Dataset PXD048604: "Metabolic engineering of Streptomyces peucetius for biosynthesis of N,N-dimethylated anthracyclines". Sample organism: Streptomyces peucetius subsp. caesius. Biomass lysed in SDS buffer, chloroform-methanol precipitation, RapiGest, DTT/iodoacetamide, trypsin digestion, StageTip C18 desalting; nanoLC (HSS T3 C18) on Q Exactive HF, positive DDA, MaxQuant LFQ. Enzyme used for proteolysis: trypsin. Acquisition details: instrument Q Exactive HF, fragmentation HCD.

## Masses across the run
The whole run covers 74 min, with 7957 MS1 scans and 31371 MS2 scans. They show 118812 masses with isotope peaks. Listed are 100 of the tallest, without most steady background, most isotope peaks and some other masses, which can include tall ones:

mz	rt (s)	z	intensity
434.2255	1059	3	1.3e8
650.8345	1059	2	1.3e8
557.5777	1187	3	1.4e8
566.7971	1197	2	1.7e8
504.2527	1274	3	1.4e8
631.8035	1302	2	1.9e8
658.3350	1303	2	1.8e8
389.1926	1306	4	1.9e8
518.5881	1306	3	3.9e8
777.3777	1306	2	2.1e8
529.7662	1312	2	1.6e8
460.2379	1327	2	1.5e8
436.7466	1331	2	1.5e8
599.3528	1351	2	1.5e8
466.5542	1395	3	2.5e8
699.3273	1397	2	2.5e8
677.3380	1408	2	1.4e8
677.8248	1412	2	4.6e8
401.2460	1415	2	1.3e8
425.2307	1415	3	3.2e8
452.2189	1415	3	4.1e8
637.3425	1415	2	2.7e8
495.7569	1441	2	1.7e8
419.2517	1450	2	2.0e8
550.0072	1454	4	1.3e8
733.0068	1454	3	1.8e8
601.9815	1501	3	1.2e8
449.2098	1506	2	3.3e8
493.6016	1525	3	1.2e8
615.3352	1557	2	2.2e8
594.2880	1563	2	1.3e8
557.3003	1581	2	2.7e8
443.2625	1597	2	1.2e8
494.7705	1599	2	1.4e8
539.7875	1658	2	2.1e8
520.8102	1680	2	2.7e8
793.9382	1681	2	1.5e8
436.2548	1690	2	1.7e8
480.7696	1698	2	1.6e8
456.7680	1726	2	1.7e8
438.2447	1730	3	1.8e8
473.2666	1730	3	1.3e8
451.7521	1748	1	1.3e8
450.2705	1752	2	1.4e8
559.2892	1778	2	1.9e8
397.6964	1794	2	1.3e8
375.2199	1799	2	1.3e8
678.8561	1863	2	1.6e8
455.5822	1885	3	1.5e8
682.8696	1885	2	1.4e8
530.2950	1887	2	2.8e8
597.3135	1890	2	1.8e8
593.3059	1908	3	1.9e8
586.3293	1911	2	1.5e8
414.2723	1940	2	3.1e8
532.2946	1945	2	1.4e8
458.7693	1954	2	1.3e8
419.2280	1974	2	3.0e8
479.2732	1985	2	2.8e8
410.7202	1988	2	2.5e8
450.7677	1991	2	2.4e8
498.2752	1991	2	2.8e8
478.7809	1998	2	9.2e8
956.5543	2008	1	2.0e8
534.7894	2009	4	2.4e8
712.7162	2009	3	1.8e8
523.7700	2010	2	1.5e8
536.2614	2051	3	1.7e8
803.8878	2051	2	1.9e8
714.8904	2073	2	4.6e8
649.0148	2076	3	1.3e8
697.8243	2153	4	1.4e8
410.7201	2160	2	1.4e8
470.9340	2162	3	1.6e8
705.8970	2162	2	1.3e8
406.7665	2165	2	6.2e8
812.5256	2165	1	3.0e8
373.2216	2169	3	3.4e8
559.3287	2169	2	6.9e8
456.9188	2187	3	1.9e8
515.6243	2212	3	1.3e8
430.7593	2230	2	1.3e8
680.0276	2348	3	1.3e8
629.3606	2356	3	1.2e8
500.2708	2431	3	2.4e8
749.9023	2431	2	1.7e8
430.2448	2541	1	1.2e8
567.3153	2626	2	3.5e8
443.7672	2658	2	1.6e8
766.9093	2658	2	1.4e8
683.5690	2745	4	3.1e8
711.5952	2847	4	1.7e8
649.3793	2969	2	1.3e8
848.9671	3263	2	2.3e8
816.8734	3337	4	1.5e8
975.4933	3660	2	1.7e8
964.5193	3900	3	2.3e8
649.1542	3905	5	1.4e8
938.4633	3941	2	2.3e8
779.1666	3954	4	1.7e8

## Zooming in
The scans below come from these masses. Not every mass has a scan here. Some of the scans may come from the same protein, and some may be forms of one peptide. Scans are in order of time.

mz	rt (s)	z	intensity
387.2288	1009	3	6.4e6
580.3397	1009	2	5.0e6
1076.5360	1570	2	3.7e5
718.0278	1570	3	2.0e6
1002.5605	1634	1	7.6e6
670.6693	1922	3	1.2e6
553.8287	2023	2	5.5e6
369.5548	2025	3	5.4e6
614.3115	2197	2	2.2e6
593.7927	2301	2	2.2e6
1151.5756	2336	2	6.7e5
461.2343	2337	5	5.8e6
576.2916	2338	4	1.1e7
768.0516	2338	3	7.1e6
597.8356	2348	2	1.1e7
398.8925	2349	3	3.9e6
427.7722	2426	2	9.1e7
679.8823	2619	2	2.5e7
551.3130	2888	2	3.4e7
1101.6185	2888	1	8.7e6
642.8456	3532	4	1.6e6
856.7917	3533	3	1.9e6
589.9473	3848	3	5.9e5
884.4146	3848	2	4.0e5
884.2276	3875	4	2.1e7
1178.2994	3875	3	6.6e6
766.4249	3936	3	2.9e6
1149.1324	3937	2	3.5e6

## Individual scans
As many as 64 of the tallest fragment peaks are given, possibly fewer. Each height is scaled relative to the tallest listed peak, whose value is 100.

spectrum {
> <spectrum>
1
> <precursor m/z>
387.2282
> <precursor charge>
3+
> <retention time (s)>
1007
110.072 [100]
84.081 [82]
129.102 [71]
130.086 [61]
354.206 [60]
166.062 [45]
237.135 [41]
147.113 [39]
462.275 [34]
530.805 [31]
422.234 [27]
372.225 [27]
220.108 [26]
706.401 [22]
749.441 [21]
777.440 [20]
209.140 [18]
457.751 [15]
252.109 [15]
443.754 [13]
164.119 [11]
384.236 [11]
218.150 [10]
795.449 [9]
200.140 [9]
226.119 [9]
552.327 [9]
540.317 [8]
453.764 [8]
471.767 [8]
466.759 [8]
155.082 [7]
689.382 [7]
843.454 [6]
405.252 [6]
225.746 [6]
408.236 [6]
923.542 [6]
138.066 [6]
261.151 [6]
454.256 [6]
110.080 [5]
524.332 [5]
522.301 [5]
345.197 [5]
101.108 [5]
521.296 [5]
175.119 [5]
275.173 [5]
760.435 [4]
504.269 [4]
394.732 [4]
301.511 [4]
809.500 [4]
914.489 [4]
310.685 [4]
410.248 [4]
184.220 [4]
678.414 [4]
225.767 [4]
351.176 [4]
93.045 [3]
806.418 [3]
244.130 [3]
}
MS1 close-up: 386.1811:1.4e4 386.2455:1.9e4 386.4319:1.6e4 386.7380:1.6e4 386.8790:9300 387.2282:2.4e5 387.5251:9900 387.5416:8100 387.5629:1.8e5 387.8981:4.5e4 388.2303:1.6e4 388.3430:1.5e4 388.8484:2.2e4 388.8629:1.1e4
Ions assigned:
mz,ion
84.081,imm(K-NH3)
101.108,imm(K)
110.072,imm(H)
129.102,y(1)-H2O
130.086,y(1)-NH3
147.113,y(1)
155.082,internal PG
200.140,y(2)-H2O
209.140,a(2)
218.150,y(2)
226.119,internal APG
237.135,b(2)
252.109,internal HN
275.173,y(3)
310.685,b(5)++
351.176,b(3)
354.206,y(10)+++
372.225,y(4)
384.236,internal NLR
394.732,b(7)++
405.252,y(8)++
453.764,y(9)-NH3++
462.275,y(9)++
471.767,b(9)++
521.296,internal HNLR
530.805,y(10)++
540.317,y(6)
809.500,y(8)
923.542,y(9)
Proposed peptide: VHNLRPAPGAK
Posterior probability: 99%
Lower-ranked matches: -

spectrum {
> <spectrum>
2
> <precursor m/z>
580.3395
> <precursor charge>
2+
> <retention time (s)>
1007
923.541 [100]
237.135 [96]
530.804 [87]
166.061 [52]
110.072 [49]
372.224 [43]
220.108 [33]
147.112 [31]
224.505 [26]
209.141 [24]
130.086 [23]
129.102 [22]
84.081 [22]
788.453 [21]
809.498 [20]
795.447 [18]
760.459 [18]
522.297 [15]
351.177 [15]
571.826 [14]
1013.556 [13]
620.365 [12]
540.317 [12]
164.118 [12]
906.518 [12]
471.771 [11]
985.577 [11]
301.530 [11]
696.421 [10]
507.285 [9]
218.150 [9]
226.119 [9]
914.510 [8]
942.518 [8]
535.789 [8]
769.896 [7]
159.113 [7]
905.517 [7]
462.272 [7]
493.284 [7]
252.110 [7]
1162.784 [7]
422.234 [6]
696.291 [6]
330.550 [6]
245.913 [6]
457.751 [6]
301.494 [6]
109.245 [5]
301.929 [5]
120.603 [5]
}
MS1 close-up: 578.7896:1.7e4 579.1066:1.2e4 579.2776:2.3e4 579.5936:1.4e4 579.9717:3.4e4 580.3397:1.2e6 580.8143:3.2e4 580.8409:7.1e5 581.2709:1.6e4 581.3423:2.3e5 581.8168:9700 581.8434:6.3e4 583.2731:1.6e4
The same neutral mass as scan 1, in a different charge state and at about the same time. Recurring here: scan 1's y(1), y(2), y(4), y(6), y(8), y(9), y(9)++ and y(10)++.
Ions assigned:
mz,ion
84.081,imm(K-NH3)
110.072,imm(H)
129.102,y(1)-H2O
130.086,y(1)-NH3
147.112,y(1)
209.141,a(2)
218.150,y(2)
226.119,internal APG
237.135,b(2)
252.110,internal HN
351.177,b(3)
372.224,y(4)
462.272,y(9)++
471.771,b(9)++
507.285,b(10)++
530.804,y(10)++
540.317,y(6)
571.826,precursor-NH3++
620.365,b(5)
696.421,y(7)
760.459,a(7)
788.453,b(7)
809.498,y(8)
906.518,y(9)-NH3
923.541,y(9)
942.518,b(9)
1013.556,b(10)
Proposed peptide: VHNLRPAPGAK
Posterior probability: 99%
Lower-ranked matches: -

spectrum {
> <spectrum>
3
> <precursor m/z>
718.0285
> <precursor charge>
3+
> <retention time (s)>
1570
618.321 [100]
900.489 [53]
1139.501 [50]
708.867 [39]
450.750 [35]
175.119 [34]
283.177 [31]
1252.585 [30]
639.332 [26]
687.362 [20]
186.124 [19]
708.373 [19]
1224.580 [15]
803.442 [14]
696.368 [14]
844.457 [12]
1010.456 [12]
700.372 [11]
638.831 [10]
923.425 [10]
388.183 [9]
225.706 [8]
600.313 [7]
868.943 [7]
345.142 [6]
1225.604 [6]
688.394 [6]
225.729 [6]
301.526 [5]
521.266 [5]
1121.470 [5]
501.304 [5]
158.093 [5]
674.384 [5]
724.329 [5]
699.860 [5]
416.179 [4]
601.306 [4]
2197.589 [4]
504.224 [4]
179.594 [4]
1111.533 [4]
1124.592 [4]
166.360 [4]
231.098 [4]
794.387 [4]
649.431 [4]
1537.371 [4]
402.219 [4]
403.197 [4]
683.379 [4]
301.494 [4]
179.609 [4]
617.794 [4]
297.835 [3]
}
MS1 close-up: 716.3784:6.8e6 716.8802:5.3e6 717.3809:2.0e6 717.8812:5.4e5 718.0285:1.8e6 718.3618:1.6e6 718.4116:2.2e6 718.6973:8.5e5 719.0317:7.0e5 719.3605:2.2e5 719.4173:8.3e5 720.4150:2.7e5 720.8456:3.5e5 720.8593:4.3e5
Ions assigned:
mz,ion
158.093,y(1)-NH3
175.119,y(1)
186.124,internal GK
283.177,internal PGK
345.142,b(3)
388.183,a(4)
402.219,y(8)++
403.197,y(4)-NH3
416.179,b(4)
450.750,y(9)++
521.266,y(5)
600.313,y(6)-H2O
617.794,b(11)-H2O++
618.321,y(6)
724.329,internal PRPEDE
803.442,y(8)
868.943,y(16)++
900.489,y(9)
1010.456,b(9)
1139.501,b(10)
1224.580,a(11)
1252.585,b(11)
Proposed peptide: TDQAPRPEDEIPGKPTSASR
Posterior probability: 90%
Lower-ranked matches: -

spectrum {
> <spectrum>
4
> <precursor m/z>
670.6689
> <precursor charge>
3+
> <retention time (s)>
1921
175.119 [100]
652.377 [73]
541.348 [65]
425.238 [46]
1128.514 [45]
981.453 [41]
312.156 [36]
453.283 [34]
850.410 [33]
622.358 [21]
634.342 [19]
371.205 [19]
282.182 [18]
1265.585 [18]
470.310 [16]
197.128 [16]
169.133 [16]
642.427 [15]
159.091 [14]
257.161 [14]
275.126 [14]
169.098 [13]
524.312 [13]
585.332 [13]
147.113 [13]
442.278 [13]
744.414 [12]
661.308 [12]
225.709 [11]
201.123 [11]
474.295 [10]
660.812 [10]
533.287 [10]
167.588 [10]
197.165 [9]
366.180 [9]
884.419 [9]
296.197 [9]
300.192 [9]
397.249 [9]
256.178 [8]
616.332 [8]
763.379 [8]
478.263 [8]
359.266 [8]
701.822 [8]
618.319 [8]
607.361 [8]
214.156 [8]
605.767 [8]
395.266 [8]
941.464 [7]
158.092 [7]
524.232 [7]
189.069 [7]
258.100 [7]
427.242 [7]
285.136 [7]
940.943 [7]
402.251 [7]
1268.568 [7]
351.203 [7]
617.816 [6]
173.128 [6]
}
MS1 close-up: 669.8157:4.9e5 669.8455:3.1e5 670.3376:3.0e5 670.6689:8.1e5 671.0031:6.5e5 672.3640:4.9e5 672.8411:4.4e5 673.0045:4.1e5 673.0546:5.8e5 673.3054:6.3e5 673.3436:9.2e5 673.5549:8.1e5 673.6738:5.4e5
Ions assigned:
mz,ion
158.092,y(1)-NH3
175.119,y(1)
366.180,internal DLH
402.251,y(3)
533.287,y(4)
607.361,b(5)
616.332,y(5)-H2O
634.342,y(5)
701.822,y(11)++
744.414,b(6)
763.379,y(6)
850.410,y(7)
884.419,y(14)++
940.943,y(15)++
981.453,y(8)
1128.514,y(9)
1265.585,y(10)
Proposed peptide: KLDLHHHFMSETMVQR via the M+1 peak
Posterior probability: 99%
Lower-ranked matches: -

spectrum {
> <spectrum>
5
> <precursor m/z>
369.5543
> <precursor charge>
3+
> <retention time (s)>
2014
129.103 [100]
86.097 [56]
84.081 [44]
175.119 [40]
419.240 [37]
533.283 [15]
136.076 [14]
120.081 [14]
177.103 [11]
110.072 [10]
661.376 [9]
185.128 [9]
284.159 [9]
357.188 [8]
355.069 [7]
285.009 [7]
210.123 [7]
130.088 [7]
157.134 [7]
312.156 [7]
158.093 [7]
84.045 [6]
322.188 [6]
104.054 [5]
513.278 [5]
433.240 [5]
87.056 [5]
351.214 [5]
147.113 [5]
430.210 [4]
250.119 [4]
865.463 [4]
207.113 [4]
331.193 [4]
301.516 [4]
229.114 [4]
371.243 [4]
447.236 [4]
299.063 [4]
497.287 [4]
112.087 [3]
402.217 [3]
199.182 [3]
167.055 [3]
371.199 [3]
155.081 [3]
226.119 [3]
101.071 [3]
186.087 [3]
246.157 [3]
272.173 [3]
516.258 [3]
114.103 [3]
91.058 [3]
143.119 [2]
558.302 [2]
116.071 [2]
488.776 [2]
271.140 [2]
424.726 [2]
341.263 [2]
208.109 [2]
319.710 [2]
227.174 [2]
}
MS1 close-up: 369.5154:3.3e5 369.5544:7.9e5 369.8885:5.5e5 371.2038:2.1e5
Ions assigned:
mz,ion
84.081,imm(K-NH3)
86.097,imm(L/I)
87.056,imm(N)
112.087,imm(R-NH3)
120.081,imm(F)
158.093,y(1)-NH3
175.119,y(1)
210.123,y(3)++
322.188,y(2)
331.193,y(5)++
402.217,y(3)-NH3
419.240,y(3)
424.726,y(7)-NH3++
433.240,y(7)++
447.236,internal GFKN
488.776,y(8)-NH3++
497.287,y(8)++
516.258,y(4)-NH3
533.283,y(4)
661.376,y(5)
865.463,y(7)
Proposed peptide: LKGFKNPFR
Posterior probability: 99%
Lower-ranked matches: -

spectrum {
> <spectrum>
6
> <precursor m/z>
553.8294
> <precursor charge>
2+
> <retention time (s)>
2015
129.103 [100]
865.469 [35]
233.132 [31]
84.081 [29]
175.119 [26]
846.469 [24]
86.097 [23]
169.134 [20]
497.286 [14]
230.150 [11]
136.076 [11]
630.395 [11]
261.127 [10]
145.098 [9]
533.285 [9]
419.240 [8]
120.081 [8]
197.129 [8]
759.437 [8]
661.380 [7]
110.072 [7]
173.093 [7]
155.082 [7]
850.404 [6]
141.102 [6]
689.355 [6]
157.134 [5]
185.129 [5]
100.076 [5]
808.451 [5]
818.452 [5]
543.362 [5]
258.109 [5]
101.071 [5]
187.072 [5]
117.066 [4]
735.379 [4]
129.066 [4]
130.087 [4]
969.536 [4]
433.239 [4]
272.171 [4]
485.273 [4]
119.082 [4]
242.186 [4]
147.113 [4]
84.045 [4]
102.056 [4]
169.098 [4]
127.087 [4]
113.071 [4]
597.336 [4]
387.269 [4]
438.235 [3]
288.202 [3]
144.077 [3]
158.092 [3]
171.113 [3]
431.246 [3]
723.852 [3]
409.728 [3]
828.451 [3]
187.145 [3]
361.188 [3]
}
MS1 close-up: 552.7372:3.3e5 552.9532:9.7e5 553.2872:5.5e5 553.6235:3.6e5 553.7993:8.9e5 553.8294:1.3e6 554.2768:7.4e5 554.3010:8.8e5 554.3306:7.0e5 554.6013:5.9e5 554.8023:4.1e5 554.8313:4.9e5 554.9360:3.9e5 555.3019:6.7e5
Same neutral mass as scan 5, at another charge and at about the same time. The peaks in common include scan 5's y(1), y(3), y(4), y(5), y(7), y(7)++ and y(8)++.
Ions assigned:
mz,ion
84.081,imm(K-NH3)
86.097,imm(L/I)
120.081,imm(F)
158.092,y(1)-NH3
175.119,y(1)
242.186,b(2)
419.240,y(3)
433.239,y(7)++
497.286,y(8)++
533.285,y(4)
661.380,y(5)
808.451,y(6)
865.469,y(7)
Proposed peptide: LKGFKNPFR
Posterior probability: 99%
Lower-ranked matches: -
Probable second peptide in the scan: M(ox)LSESGVVLR, 2+, precursor 553.80. Ions: b(2) 261.127, y(2) 288.202, y(3) 387.269, y(5) 543.362, y(6) 630.395, y(7) 759.437, y(8) 846.469

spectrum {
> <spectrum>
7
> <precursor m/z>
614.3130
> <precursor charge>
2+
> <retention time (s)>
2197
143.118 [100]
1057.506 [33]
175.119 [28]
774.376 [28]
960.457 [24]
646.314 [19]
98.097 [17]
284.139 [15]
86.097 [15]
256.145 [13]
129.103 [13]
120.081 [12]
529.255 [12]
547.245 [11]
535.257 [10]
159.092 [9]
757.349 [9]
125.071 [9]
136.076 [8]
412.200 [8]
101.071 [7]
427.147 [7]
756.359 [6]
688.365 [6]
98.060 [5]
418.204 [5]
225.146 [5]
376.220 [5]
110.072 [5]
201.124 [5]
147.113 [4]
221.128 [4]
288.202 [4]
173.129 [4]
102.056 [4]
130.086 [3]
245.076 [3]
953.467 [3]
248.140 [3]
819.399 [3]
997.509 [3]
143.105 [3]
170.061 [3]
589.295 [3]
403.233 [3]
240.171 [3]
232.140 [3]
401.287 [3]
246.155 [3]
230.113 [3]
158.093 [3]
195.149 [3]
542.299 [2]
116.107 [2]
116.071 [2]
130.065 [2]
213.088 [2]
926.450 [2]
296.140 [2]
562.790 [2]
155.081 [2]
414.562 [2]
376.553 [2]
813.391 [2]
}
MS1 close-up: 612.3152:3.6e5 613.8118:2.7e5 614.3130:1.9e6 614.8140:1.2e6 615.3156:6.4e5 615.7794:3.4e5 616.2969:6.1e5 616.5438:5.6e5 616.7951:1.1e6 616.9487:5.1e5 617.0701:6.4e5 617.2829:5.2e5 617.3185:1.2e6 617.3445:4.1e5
Ions assigned:
mz,ion
86.097,imm(L/I)
101.071,imm(Q)
102.056,imm(E)
143.118,a(1)
158.093,y(1)-NH3
159.092,imm(W)
175.119,y(1)
240.171,a(2)
256.145,internal PW-CO
284.139,internal PW
412.200,internal PWQ
418.204,y(3)
529.255,y(8)++
547.245,y(4)
646.314,y(5)
756.359,y(6)-H2O
757.349,y(6)-NH3
774.376,y(6)
960.457,y(7)
1057.506,y(8)
Proposed peptide: (cam)-IPWQVEQDR
Posterior probability: 90%
Lower-ranked matches: -

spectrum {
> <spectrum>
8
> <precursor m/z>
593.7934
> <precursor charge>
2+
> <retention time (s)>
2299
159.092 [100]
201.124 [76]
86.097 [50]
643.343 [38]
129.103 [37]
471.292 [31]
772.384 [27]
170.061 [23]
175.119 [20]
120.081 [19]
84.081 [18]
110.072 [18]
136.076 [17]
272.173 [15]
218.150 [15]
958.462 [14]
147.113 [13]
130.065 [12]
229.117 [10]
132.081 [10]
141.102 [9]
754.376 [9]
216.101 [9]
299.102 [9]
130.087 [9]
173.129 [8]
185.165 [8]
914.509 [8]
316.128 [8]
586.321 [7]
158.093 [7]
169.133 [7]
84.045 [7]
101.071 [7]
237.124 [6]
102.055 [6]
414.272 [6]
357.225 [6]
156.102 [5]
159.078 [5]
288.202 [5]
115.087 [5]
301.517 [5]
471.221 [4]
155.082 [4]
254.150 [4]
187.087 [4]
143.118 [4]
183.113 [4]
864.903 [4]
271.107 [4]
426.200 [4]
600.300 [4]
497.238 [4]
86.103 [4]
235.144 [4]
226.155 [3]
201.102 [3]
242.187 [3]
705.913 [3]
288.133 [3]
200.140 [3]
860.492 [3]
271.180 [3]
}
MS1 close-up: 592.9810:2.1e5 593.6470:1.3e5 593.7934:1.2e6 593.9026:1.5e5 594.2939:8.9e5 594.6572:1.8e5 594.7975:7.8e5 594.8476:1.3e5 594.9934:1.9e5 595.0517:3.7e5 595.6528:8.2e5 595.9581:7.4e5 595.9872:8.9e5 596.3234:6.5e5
Ions assigned:
mz,ion
84.045,imm(E-H2O)
84.081,imm(K-NH3)
86.097,imm(L/I)
102.055,imm(E)
129.103,y(1)-H2O
130.087,y(1)-NH3
147.113,y(1)
155.082,internal GP
159.092,imm(W)
200.140,y(2)-H2O
201.124,a(2)
218.150,y(2)
229.117,b(2)
254.150,internal GPV
288.133,internal WE-CO
316.128,internal WE
414.272,y(4)
471.221,y(9)-NH3++
471.292,y(5)
586.321,y(6)
643.343,y(7)
754.376,y(8)-H2O
772.384,y(8)
958.462,y(9)
Proposed peptide: DIWEGDGPVAK
Posterior probability: 99%
Lower-ranked matches: -

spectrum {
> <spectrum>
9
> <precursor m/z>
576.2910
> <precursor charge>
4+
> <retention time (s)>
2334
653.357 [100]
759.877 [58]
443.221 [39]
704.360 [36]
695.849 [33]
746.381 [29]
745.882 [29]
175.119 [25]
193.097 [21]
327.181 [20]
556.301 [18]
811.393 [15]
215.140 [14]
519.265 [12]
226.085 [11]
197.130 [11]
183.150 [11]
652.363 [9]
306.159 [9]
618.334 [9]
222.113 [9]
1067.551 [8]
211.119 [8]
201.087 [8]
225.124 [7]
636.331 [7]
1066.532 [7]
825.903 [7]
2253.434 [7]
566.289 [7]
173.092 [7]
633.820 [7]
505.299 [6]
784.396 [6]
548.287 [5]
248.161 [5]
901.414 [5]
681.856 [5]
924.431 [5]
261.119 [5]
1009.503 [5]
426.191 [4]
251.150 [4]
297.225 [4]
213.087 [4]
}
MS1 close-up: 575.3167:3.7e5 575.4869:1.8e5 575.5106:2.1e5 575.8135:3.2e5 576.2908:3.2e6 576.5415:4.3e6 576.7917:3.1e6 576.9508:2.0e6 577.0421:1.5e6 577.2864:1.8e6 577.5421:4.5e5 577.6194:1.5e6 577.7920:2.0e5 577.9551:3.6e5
Ions assigned:
mz,ion
175.119,y(1)
197.130,internal VP
211.119,b(2)-NH3
222.113,y(3)++
251.150,internal LH
306.159,y(2)
327.181,y(5)++
426.191,y(3)-NH3
443.221,y(3)
519.265,b(4)
556.301,y(4)
618.334,b(5)
636.331,y(5)-NH3
653.357,y(5)
695.849,b(12)++
759.877,b(13)++
784.396,y(6)
Proposed peptide: ARYQVPERFEGGQMPLHMR
Posterior probability: 99%
Lower-ranked matches: -

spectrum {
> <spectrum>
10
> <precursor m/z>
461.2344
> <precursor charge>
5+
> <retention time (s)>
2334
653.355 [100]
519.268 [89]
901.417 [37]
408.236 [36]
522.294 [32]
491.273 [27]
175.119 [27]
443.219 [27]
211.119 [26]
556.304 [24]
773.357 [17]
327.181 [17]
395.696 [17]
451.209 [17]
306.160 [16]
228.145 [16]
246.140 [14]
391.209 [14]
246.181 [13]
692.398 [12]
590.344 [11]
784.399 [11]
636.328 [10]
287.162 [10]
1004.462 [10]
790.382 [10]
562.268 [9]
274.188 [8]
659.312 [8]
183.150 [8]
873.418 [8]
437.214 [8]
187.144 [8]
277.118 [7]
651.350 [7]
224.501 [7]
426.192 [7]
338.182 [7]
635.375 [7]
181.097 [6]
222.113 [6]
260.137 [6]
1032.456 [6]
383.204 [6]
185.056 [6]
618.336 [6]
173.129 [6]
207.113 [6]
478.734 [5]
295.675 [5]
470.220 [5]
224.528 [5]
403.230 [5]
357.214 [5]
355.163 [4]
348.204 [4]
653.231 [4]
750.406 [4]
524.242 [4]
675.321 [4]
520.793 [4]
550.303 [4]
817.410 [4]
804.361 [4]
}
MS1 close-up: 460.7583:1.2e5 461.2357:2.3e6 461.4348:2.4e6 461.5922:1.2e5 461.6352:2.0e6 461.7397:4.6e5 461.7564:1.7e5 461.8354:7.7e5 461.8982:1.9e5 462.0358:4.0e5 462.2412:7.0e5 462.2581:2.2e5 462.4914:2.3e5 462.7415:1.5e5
The same neutral mass as scan 9, in a different charge state and at about the same time. The peaks in common include scan 9's y(1), y(2), y(3), y(3)++, y(4), y(5), y(5)++ and y(6).
Ions assigned:
mz,ion
175.119,y(1)
211.119,b(2)-NH3
222.113,y(3)++
228.145,b(2)
260.137,b(4)++
277.118,internal FE
306.160,y(2)
327.181,y(5)++
348.204,internal PLH
383.204,b(9)+++
391.209,b(3)
426.192,y(3)-NH3
443.219,y(3)
491.273,a(4)
519.268,b(4)
556.304,y(4)
562.268,y(14)+++
590.344,a(5)
618.336,b(5)
636.328,y(5)-NH3
653.355,y(5)
659.312,internal PERFE
784.399,y(6)
Proposed peptide: ARYQVPERFEGGQMPLHMR
Posterior probability: 99%
Lower-ranked matches: -

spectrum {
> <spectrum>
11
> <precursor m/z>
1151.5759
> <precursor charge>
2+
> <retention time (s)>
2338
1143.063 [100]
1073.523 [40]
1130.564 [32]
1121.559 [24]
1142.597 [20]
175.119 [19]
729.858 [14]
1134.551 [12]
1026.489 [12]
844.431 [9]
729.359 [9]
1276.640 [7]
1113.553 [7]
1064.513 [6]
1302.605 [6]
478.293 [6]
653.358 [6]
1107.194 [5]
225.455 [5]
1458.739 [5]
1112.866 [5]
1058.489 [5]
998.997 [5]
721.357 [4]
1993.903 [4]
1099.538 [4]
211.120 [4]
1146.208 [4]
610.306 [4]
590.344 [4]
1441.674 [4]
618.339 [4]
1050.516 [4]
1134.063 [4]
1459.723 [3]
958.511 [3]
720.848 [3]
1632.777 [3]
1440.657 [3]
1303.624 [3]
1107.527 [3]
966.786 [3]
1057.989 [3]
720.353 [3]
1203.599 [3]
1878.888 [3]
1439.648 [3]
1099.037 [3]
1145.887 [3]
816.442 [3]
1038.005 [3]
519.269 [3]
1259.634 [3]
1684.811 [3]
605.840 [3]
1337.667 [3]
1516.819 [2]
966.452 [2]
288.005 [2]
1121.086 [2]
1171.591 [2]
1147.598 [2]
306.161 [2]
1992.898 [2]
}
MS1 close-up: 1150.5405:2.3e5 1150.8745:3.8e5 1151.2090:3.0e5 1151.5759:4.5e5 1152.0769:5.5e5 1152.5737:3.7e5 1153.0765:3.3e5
Same neutral mass as scan 10, at another charge and at about the same time. Recurring here: that scan's b(4), b(5), y(1), y(2) and y(5).
Ions assigned:
mz,ion
175.119,y(1)
211.120,b(2)-NH3
306.161,y(2)
519.269,b(4)
590.344,a(5)
618.339,b(5)
653.358,y(5)
720.848,y(12)-H2O++
721.357,y(12)-NH3++
729.858,y(12)++
816.442,a(7)
844.431,b(7)
998.997,b(17)++
1026.489,y(9)
1038.005,y(17)++
1064.513,b(18)++
1107.527,y(18)-NH3++
1130.564,b(9)-NH3
1143.063,precursor-NH3++
1147.598,b(9)
1259.634,b(10)-NH3
1276.640,b(10)
1302.605,y(11)
1441.674,y(12)-NH3
1632.777,b(14)-NH3
1684.811,y(14)
Proposed peptide: ARYQVPERFEGGQMPLHMR
Posterior probability: 99%
Lower-ranked matches: -

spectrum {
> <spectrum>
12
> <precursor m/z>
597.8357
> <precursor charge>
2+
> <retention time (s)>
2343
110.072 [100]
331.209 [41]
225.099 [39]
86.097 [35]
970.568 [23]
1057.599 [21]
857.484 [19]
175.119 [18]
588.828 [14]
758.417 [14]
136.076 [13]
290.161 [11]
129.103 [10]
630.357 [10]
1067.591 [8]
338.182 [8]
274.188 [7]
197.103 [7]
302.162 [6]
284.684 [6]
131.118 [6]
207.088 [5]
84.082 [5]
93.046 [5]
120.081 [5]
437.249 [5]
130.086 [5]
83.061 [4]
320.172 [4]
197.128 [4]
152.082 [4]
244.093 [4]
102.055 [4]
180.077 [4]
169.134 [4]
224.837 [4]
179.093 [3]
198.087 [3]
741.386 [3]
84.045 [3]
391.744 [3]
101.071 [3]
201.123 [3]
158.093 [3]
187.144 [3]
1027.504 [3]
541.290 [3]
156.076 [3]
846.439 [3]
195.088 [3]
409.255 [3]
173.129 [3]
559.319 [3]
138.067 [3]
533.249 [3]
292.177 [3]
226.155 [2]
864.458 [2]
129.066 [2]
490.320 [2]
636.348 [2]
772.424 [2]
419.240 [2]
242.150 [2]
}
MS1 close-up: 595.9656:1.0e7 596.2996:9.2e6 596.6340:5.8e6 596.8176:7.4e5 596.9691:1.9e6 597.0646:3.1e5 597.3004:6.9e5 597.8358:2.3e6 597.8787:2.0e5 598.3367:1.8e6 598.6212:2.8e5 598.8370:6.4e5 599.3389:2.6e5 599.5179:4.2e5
Ions assigned:
mz,ion
84.045,imm(Q-NH3)
86.097,imm(L/I)
101.071,imm(Q)
110.072,imm(H)
158.093,y(1)-NH3
173.129,internal SL-CO
175.119,y(1)
197.103,a(2)
201.123,internal SL
207.088,b(2)-H2O
225.099,b(2)
274.188,y(2)
320.172,b(3)-H2O
331.209,y(3)
338.182,b(3)
409.255,a(4)
419.240,b(4)-H2O
437.249,b(4)
559.319,y(5)
588.828,precursor-H2O++
630.357,y(6)
636.348,b(6)
741.386,y(7)-NH3
758.417,y(7)
857.484,y(8)
864.458,b(8)
970.568,y(9)
1057.599,y(10)
Proposed peptide: HSLVQALDGVR
Posterior probability: 99%
Lower-ranked matches: -

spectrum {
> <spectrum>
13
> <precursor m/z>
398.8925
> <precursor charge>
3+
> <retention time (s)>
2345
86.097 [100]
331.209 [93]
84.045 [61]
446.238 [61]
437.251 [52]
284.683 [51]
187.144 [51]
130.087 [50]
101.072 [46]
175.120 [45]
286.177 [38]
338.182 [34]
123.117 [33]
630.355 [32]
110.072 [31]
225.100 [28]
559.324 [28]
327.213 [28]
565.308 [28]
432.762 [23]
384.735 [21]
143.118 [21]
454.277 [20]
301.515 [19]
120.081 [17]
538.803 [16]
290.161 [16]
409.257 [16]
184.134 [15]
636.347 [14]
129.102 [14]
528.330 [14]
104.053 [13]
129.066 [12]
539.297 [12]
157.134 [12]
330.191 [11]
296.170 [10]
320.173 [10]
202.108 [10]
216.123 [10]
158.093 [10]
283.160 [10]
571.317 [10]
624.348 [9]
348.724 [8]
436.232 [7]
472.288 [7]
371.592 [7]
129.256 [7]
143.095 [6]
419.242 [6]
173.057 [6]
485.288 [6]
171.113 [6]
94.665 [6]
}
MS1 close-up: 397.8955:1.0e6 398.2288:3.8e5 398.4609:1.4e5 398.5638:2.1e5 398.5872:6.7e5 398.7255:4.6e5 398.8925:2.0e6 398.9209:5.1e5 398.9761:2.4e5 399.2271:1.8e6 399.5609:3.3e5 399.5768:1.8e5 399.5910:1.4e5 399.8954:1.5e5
Same neutral mass as scan 12, at another charge and at about the same time. The peaks in common include scan 12's b(2), b(3), b(4), b(6), y(1), y(3), y(5) and y(6).
Ions assigned:
mz,ion
84.045,imm(Q-NH3)
86.097,imm(L/I)
101.072,imm(Q)
110.072,imm(H)
158.093,y(1)-NH3
173.057,internal DG
175.120,y(1)
225.100,b(2)
283.160,b(5)++
320.173,b(3)-H2O
331.209,y(3)
338.182,b(3)
409.257,a(4)
419.242,b(4)-H2O
437.251,b(4)
446.238,y(4)
559.324,y(5)
565.308,b(5)
630.355,y(6)
636.347,b(6)
Proposed peptide: HSLVQALDGVR
Posterior probability: 99%
Lower-ranked matches: -

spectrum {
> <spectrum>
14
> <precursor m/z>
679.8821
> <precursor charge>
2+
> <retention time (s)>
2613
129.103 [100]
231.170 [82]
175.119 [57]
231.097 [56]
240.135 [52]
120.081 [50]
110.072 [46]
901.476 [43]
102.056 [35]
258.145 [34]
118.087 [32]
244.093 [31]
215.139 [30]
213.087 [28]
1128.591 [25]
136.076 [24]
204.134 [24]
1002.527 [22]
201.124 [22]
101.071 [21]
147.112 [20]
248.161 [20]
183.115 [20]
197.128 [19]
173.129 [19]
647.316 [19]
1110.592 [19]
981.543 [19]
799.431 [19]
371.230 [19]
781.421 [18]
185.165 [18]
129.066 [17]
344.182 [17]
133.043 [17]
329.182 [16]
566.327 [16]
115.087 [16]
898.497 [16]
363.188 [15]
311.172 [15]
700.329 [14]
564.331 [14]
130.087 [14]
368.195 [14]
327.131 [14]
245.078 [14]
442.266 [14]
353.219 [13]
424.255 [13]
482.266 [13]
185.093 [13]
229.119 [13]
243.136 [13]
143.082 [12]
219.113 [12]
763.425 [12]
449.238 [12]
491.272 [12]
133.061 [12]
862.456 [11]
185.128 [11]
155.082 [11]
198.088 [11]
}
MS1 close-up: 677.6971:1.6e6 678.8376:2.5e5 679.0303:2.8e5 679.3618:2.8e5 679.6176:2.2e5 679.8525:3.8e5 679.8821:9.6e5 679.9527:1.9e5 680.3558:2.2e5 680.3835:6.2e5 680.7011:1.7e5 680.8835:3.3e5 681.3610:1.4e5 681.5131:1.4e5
Ions assigned:
mz,ion
102.056,a(1)
118.087,y(1)
231.170,y(2)
240.135,b(2)-H2O
258.145,b(2)
344.182,internal TEL
353.219,b(3)-H2O
371.230,b(3)
424.255,b(4)-H2O
442.266,b(4)
491.272,b(11)-H2O++
566.327,b(6)-H2O
781.421,b(9)-H2O
799.431,b(9)
898.497,b(10)
981.543,b(11)-H2O
1128.591,b(12)
Proposed peptide: EKIAAAGGTVTELV
Posterior probability: 99%
Lower-ranked matches: -

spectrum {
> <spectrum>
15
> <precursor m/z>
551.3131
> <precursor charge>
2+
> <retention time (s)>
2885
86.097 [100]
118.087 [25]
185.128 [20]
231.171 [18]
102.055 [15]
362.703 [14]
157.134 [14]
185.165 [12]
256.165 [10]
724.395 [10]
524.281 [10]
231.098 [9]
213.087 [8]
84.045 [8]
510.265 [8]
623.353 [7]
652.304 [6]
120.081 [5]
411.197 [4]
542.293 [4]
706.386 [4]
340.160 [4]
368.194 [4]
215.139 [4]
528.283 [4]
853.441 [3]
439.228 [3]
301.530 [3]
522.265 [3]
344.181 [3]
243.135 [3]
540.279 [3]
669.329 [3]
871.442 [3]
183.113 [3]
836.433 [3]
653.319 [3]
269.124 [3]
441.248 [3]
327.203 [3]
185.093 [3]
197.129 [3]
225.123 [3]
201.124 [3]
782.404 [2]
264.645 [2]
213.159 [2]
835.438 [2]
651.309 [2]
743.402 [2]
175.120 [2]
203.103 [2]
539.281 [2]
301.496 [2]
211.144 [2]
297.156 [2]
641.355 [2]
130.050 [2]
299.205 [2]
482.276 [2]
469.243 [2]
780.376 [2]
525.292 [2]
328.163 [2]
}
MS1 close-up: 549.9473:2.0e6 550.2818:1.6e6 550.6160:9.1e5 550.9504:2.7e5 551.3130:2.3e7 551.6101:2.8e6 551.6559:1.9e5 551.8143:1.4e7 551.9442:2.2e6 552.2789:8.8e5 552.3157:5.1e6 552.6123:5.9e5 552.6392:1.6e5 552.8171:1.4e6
Compared with scan 14, the neutral mass is about 257.14 Da lighter. Recurring here: that scan's y(1) and y(2). Shifted by that mass: scan 14's b(4) to 185.128 (b(2) here), b(9) to 542.293 (b(7) here), b(10) to 641.355 (b(8) here), b(12) to 871.442 (b(10) here).
Ions assigned:
mz,ion
84.045,imm(E-H2O)
86.097,imm(L/I)
102.055,imm(E)
118.087,y(1)
157.134,a(2)
183.113,internal TV-H2O
185.128,b(2)
201.124,internal TV
203.103,internal TE-CO
213.087,internal TE-H2O
213.159,y(2)-H2O
215.139,internal EL-CO
225.123,internal EL-H2O
231.098,internal TE
231.171,y(2)
243.135,internal EL
256.165,b(3)
299.205,a(4)
327.203,b(4)
344.181,internal TEL
441.248,b(6)
524.281,b(7)-H2O
542.293,b(7)
623.353,b(8)-H2O
641.355,b(8)
724.395,b(9)-H2O
853.441,b(10)-H2O
871.442,b(10)
Proposed peptide: IAAAGGTVTELV
Posterior probability: 99%
Lower-ranked matches: -

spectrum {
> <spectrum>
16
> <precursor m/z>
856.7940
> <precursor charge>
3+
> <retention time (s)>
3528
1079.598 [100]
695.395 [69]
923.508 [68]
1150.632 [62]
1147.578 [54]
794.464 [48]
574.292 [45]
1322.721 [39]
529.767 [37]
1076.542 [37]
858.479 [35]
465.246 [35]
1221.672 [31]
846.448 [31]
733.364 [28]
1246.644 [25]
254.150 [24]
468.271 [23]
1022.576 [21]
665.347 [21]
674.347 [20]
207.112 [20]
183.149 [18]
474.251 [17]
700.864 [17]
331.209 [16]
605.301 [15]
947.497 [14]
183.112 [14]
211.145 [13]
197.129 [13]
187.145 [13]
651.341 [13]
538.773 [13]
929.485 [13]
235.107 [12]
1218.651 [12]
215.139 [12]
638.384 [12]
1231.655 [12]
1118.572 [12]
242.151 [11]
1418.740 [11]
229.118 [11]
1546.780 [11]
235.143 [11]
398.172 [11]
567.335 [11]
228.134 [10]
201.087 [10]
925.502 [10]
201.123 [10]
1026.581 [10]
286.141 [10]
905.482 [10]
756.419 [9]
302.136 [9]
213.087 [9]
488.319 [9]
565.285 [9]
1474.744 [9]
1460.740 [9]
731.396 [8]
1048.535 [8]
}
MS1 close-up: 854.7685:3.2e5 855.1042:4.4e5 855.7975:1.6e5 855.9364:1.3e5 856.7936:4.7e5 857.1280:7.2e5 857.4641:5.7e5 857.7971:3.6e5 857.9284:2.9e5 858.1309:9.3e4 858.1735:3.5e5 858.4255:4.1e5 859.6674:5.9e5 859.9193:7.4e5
Ions assigned:
mz,ion
183.112,internal VT-H2O
187.145,internal LT-CO
197.129,internal LT-H2O
201.087,internal AE
201.123,internal VT
215.139,internal LT
228.134,internal AGV
229.118,internal VE
242.151,internal QL
286.141,internal GVE
302.136,internal TAE
331.209,y(3)
465.246,b(8)-H2O++
468.271,y(4)
474.251,b(8)++
529.767,b(9)-H2O++
538.773,b(9)++
565.285,b(10)-H2O++
567.335,y(5)
574.292,b(10)++
605.301,b(5)
665.347,b(12)-H2O++
674.347,b(12)++
695.395,y(7)
700.864,b(13)-H2O++
733.364,b(6)
794.464,y(8)
846.448,b(7)
923.508,y(9)
929.485,b(8)-H2O
947.497,b(8)
1022.576,y(10)
1076.542,b(9)
1079.598,y(11)
1147.578,b(10)
1150.632,y(12)
1218.651,a(11)
1221.672,y(13)
1246.644,b(11)
1322.721,y(14)
1418.740,b(13)
1546.780,b(15)
Proposed peptide: RFTAEQLTEAVTAAGVEVGAVHGVR
Posterior probability: 99%
Lower-ranked matches: -

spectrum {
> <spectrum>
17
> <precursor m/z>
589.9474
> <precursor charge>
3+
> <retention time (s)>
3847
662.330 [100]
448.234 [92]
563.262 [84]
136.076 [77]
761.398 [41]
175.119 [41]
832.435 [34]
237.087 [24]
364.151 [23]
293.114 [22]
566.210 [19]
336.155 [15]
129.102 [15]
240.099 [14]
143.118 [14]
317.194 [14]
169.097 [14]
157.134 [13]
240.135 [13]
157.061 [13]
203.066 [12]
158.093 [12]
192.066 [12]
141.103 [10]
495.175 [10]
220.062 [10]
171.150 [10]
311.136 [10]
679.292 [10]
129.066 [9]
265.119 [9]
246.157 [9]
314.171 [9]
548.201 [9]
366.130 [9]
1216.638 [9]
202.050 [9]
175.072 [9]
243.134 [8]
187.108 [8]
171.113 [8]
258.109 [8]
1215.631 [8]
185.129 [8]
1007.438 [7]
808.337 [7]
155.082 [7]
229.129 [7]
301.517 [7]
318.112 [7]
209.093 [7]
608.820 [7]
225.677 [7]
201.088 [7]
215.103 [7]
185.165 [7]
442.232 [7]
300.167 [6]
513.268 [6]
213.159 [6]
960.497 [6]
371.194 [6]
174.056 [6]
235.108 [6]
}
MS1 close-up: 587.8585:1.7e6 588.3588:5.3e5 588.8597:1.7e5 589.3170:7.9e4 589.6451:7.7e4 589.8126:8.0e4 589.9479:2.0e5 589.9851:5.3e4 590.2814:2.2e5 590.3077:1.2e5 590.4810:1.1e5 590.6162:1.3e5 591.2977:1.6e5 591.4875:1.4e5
Ions assigned:
mz,ion
136.076,imm(Y)
143.118,internal AV-CO
157.134,internal AL-CO
158.093,y(1)-NH3
171.113,internal AV
175.072,a(2)
175.119,y(1)
185.129,internal AL
187.108,internal VD-CO
201.088,internal EA
203.066,b(2)
215.103,internal VD
229.129,y(2)-NH3
240.099,internal EQ-H2O
243.134,internal LE
246.157,y(2)
258.109,internal EQ
265.119,internal YE-CO
293.114,internal YE
300.167,y(3)-NH3
314.171,internal EAL
317.194,y(3)
318.112,internal DMA
364.151,internal YEA
366.130,b(3)
371.194,internal LEQ
442.232,internal ALEQ
448.234,y(4)
495.175,b(4)
548.201,b(5)-H2O
563.262,y(5)
566.210,b(5)
662.330,y(6)
679.292,b(6)
761.398,y(7)
808.337,b(7)
832.435,y(8)
960.497,y(9)
1007.438,b(9)
Proposed peptide: SDYEALEQAVVDMAAR
Posterior probability: 99%
Lower-ranked matches: -

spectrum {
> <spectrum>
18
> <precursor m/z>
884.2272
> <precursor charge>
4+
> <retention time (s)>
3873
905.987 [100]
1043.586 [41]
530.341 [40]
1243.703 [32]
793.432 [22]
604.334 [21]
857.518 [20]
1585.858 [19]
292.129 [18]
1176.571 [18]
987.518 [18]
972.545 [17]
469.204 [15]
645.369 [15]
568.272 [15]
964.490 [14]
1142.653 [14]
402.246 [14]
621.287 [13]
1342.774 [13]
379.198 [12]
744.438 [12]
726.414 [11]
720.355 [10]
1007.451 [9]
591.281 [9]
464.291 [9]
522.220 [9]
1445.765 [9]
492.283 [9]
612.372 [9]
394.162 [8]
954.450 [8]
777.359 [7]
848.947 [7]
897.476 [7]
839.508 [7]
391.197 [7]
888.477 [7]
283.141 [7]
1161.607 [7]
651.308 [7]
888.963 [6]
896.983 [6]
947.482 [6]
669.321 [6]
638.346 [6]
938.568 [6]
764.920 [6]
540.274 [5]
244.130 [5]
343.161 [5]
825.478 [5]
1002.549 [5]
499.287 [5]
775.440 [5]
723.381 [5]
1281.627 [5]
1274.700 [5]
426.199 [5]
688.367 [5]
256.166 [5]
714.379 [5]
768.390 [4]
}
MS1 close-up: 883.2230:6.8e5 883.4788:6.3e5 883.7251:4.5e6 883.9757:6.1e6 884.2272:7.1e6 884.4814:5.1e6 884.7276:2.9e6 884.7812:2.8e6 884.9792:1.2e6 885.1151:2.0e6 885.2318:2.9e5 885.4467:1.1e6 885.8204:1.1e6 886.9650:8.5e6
Ions assigned:
mz,ion
244.130,internal DK
256.166,internal LAA
292.129,internal YQ
343.161,internal NLD
391.197,internal YQV
394.162,b(3)
402.246,y(4)
522.220,b(4)
530.341,y(5)
621.287,b(5)
645.369,y(6)
714.379,b(13)-H2O++
720.355,b(6)
723.381,b(13)++
744.438,y(7)
764.920,y(15)++
793.432,y(16)++
839.508,y(8)-H2O
848.947,y(17)-H2O++
857.518,y(8)
897.476,y(18)-H2O++
947.482,b(8)
972.545,y(9)
1043.586,y(10)
1142.653,y(11)
1243.703,y(12)
1342.774,y(13)
1445.765,b(13)
1585.858,y(16)
Proposed peptide: TEYQVVNLDKLAALYPEGGEVTVADLVDKGAVR via the M+1 peak
Posterior probability: 90%
Lower-ranked matches: -

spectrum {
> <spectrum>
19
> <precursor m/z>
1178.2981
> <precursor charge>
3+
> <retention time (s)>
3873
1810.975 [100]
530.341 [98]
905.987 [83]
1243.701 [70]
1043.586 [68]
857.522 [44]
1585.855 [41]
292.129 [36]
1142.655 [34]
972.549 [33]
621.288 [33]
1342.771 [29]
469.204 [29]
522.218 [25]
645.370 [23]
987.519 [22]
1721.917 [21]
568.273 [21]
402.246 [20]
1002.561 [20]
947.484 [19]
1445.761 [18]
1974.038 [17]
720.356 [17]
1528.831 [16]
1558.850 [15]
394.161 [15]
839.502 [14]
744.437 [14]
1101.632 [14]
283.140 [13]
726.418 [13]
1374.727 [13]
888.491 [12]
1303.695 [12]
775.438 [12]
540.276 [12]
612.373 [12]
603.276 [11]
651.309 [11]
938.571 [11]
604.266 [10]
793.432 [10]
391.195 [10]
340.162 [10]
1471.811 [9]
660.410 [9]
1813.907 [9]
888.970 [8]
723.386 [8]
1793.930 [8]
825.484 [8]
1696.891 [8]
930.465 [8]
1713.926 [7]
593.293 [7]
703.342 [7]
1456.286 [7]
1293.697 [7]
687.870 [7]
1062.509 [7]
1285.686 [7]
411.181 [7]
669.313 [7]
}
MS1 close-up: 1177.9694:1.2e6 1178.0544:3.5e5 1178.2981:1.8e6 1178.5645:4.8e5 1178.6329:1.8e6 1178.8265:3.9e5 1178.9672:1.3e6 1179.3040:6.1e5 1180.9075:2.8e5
Ions assigned:
mz,ion
292.129,internal YQ
391.195,internal YQV
394.161,b(3)
402.246,y(4)
522.218,b(4)
530.341,y(5)
593.293,a(5)
603.276,b(5)-H2O
604.266,b(5)-NH3
621.288,b(5)
645.370,y(6)
687.870,b(12)++
720.356,b(6)
723.386,b(13)++
744.437,y(7)
793.432,y(16)++
857.522,y(8)
930.465,b(8)-NH3
947.484,b(8)
972.549,y(9)
1043.586,y(10)
1062.509,b(9)
1142.655,y(11)
1243.701,y(12)
1285.686,b(11)-H2O
1293.697,y(25)++
1303.695,b(11)
1342.771,y(13)
1374.727,b(12)
1445.761,b(13)
1471.811,y(14)
1528.831,y(15)
1558.850,b(14)
1585.855,y(16)
1696.891,y(17)-H2O
1721.917,b(15)
1793.930,y(18)-H2O
Proposed peptide: TEYQVVNLDKLAALYPEGGEVTVADLVDKGAVR
Posterior probability: 99%
Lower-ranked matches: -

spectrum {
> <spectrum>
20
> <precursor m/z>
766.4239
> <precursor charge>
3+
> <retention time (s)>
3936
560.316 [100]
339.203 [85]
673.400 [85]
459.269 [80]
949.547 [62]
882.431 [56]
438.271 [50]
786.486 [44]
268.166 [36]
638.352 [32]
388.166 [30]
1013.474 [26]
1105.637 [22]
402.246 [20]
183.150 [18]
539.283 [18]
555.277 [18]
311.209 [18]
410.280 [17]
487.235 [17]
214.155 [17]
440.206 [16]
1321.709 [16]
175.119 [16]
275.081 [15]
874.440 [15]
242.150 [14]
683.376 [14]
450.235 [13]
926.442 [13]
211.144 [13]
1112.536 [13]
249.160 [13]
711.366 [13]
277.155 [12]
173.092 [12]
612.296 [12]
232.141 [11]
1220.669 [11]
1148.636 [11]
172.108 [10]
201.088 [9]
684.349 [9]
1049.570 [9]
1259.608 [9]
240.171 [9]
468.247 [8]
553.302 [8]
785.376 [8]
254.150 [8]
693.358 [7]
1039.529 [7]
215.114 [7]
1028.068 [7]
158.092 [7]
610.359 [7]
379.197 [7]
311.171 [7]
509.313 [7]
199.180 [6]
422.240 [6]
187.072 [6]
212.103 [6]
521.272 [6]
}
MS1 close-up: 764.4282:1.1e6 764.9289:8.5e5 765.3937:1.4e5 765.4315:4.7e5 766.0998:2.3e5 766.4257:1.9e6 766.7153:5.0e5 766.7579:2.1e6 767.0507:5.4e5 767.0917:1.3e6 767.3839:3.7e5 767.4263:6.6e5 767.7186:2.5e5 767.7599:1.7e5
Ions assigned:
mz,ion
158.092,y(1)-NH3
173.092,a(2)
175.119,y(1)
183.150,internal PL-CO
201.088,b(2)
211.144,internal PL
214.155,internal LQ-CO
215.114,y(2)-NH3
232.141,y(2)
242.150,internal LQ
249.160,internal YL-CO
268.166,internal PGL
277.155,internal YL
339.203,internal PLQ
402.246,y(4)
438.271,internal VPLQ
450.235,b(5)-H2O
459.269,y(5)
468.247,b(5)
521.272,b(6)-H2O
539.283,b(6)
555.277,internal PLQTD
560.316,y(6)
610.359,a(7)
612.296,internal PLQTDG
638.352,b(7)
673.400,y(7)
786.486,y(8)
949.547,y(9)
1105.637,y(11)
1220.669,y(12)
1321.709,y(13)
Proposed peptide: AEPGLAVPLQTDGVYLITGGLGR
Posterior probability: 99%
Lower-ranked matches: -

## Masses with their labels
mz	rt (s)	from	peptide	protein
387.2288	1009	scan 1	VHNLRPAPGAK	rplO
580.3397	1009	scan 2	VHNLRPAPGAK	rplO
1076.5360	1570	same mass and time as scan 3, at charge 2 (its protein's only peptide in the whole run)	TDQAPRPEDEIPGKPTSASR	Acyl-CoA thioesterase (A0ABY6I919) (rests on one peptide)
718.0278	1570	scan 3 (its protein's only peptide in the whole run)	TDQAPRPEDEIPGKPTSASR	Acyl-CoA thioesterase (A0ABY6I919) (rests on one peptide)
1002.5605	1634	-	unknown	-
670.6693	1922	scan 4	KLDLHHHFMSETMVQR via the M+1 peak	-
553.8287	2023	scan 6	LKGFKNPFR	rplO
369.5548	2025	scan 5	LKGFKNPFR	rplO
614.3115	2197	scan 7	(cam)-IPWQVEQDR	-
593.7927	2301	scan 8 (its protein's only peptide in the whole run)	DIWEGDGPVAK	Peptidyl-prolyl cis-trans isomerase (A0ABY6I2K9) (rests on one peptide)
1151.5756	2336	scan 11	ARYQVPERFEGGQMPLHMR	rplO
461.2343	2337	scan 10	ARYQVPERFEGGQMPLHMR	rplO
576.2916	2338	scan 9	ARYQVPERFEGGQMPLHMR	rplO
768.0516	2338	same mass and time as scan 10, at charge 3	ARYQVPERFEGGQMPLHMR	rplO
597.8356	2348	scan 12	HSLVQALDGVR	-
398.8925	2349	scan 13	HSLVQALDGVR	-
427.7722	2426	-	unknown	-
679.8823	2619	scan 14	EKIAAAGGTVTELV	rplO
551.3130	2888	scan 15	IAAAGGTVTELV	rplO
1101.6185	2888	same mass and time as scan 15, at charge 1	IAAAGGTVTELV	rplO
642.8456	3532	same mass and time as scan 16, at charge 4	RFTAEQLTEAVTAAGVEVGAVHGVR	-
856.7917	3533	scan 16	RFTAEQLTEAVTAAGVEVGAVHGVR	-
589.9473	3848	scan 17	SDYEALEQAVVDMAAR	-
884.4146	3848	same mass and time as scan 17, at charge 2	SDYEALEQAVVDMAAR	-
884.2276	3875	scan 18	TEYQVVNLDKLAALYPEGGEVTVADLVDKGAVR via the M+1 peak	rplO
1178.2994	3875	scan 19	TEYQVVNLDKLAALYPEGGEVTVADLVDKGAVR	rplO
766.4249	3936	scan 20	AEPGLAVPLQTDGVYLITGGLGR	-
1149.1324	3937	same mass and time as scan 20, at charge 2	AEPGLAVPLQTDGVYLITGGLGR	-

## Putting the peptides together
- Scans 1, 2, 5, 6, 9, 10, 11, 14, 15, 18 and 19: 6 peptides of Large ribosomal subunit protein uL15 (rplO, A0ABY6IAZ9). These scans cover residues 9-19, 45-63, 67-108 and 138-151 of its 151 residues.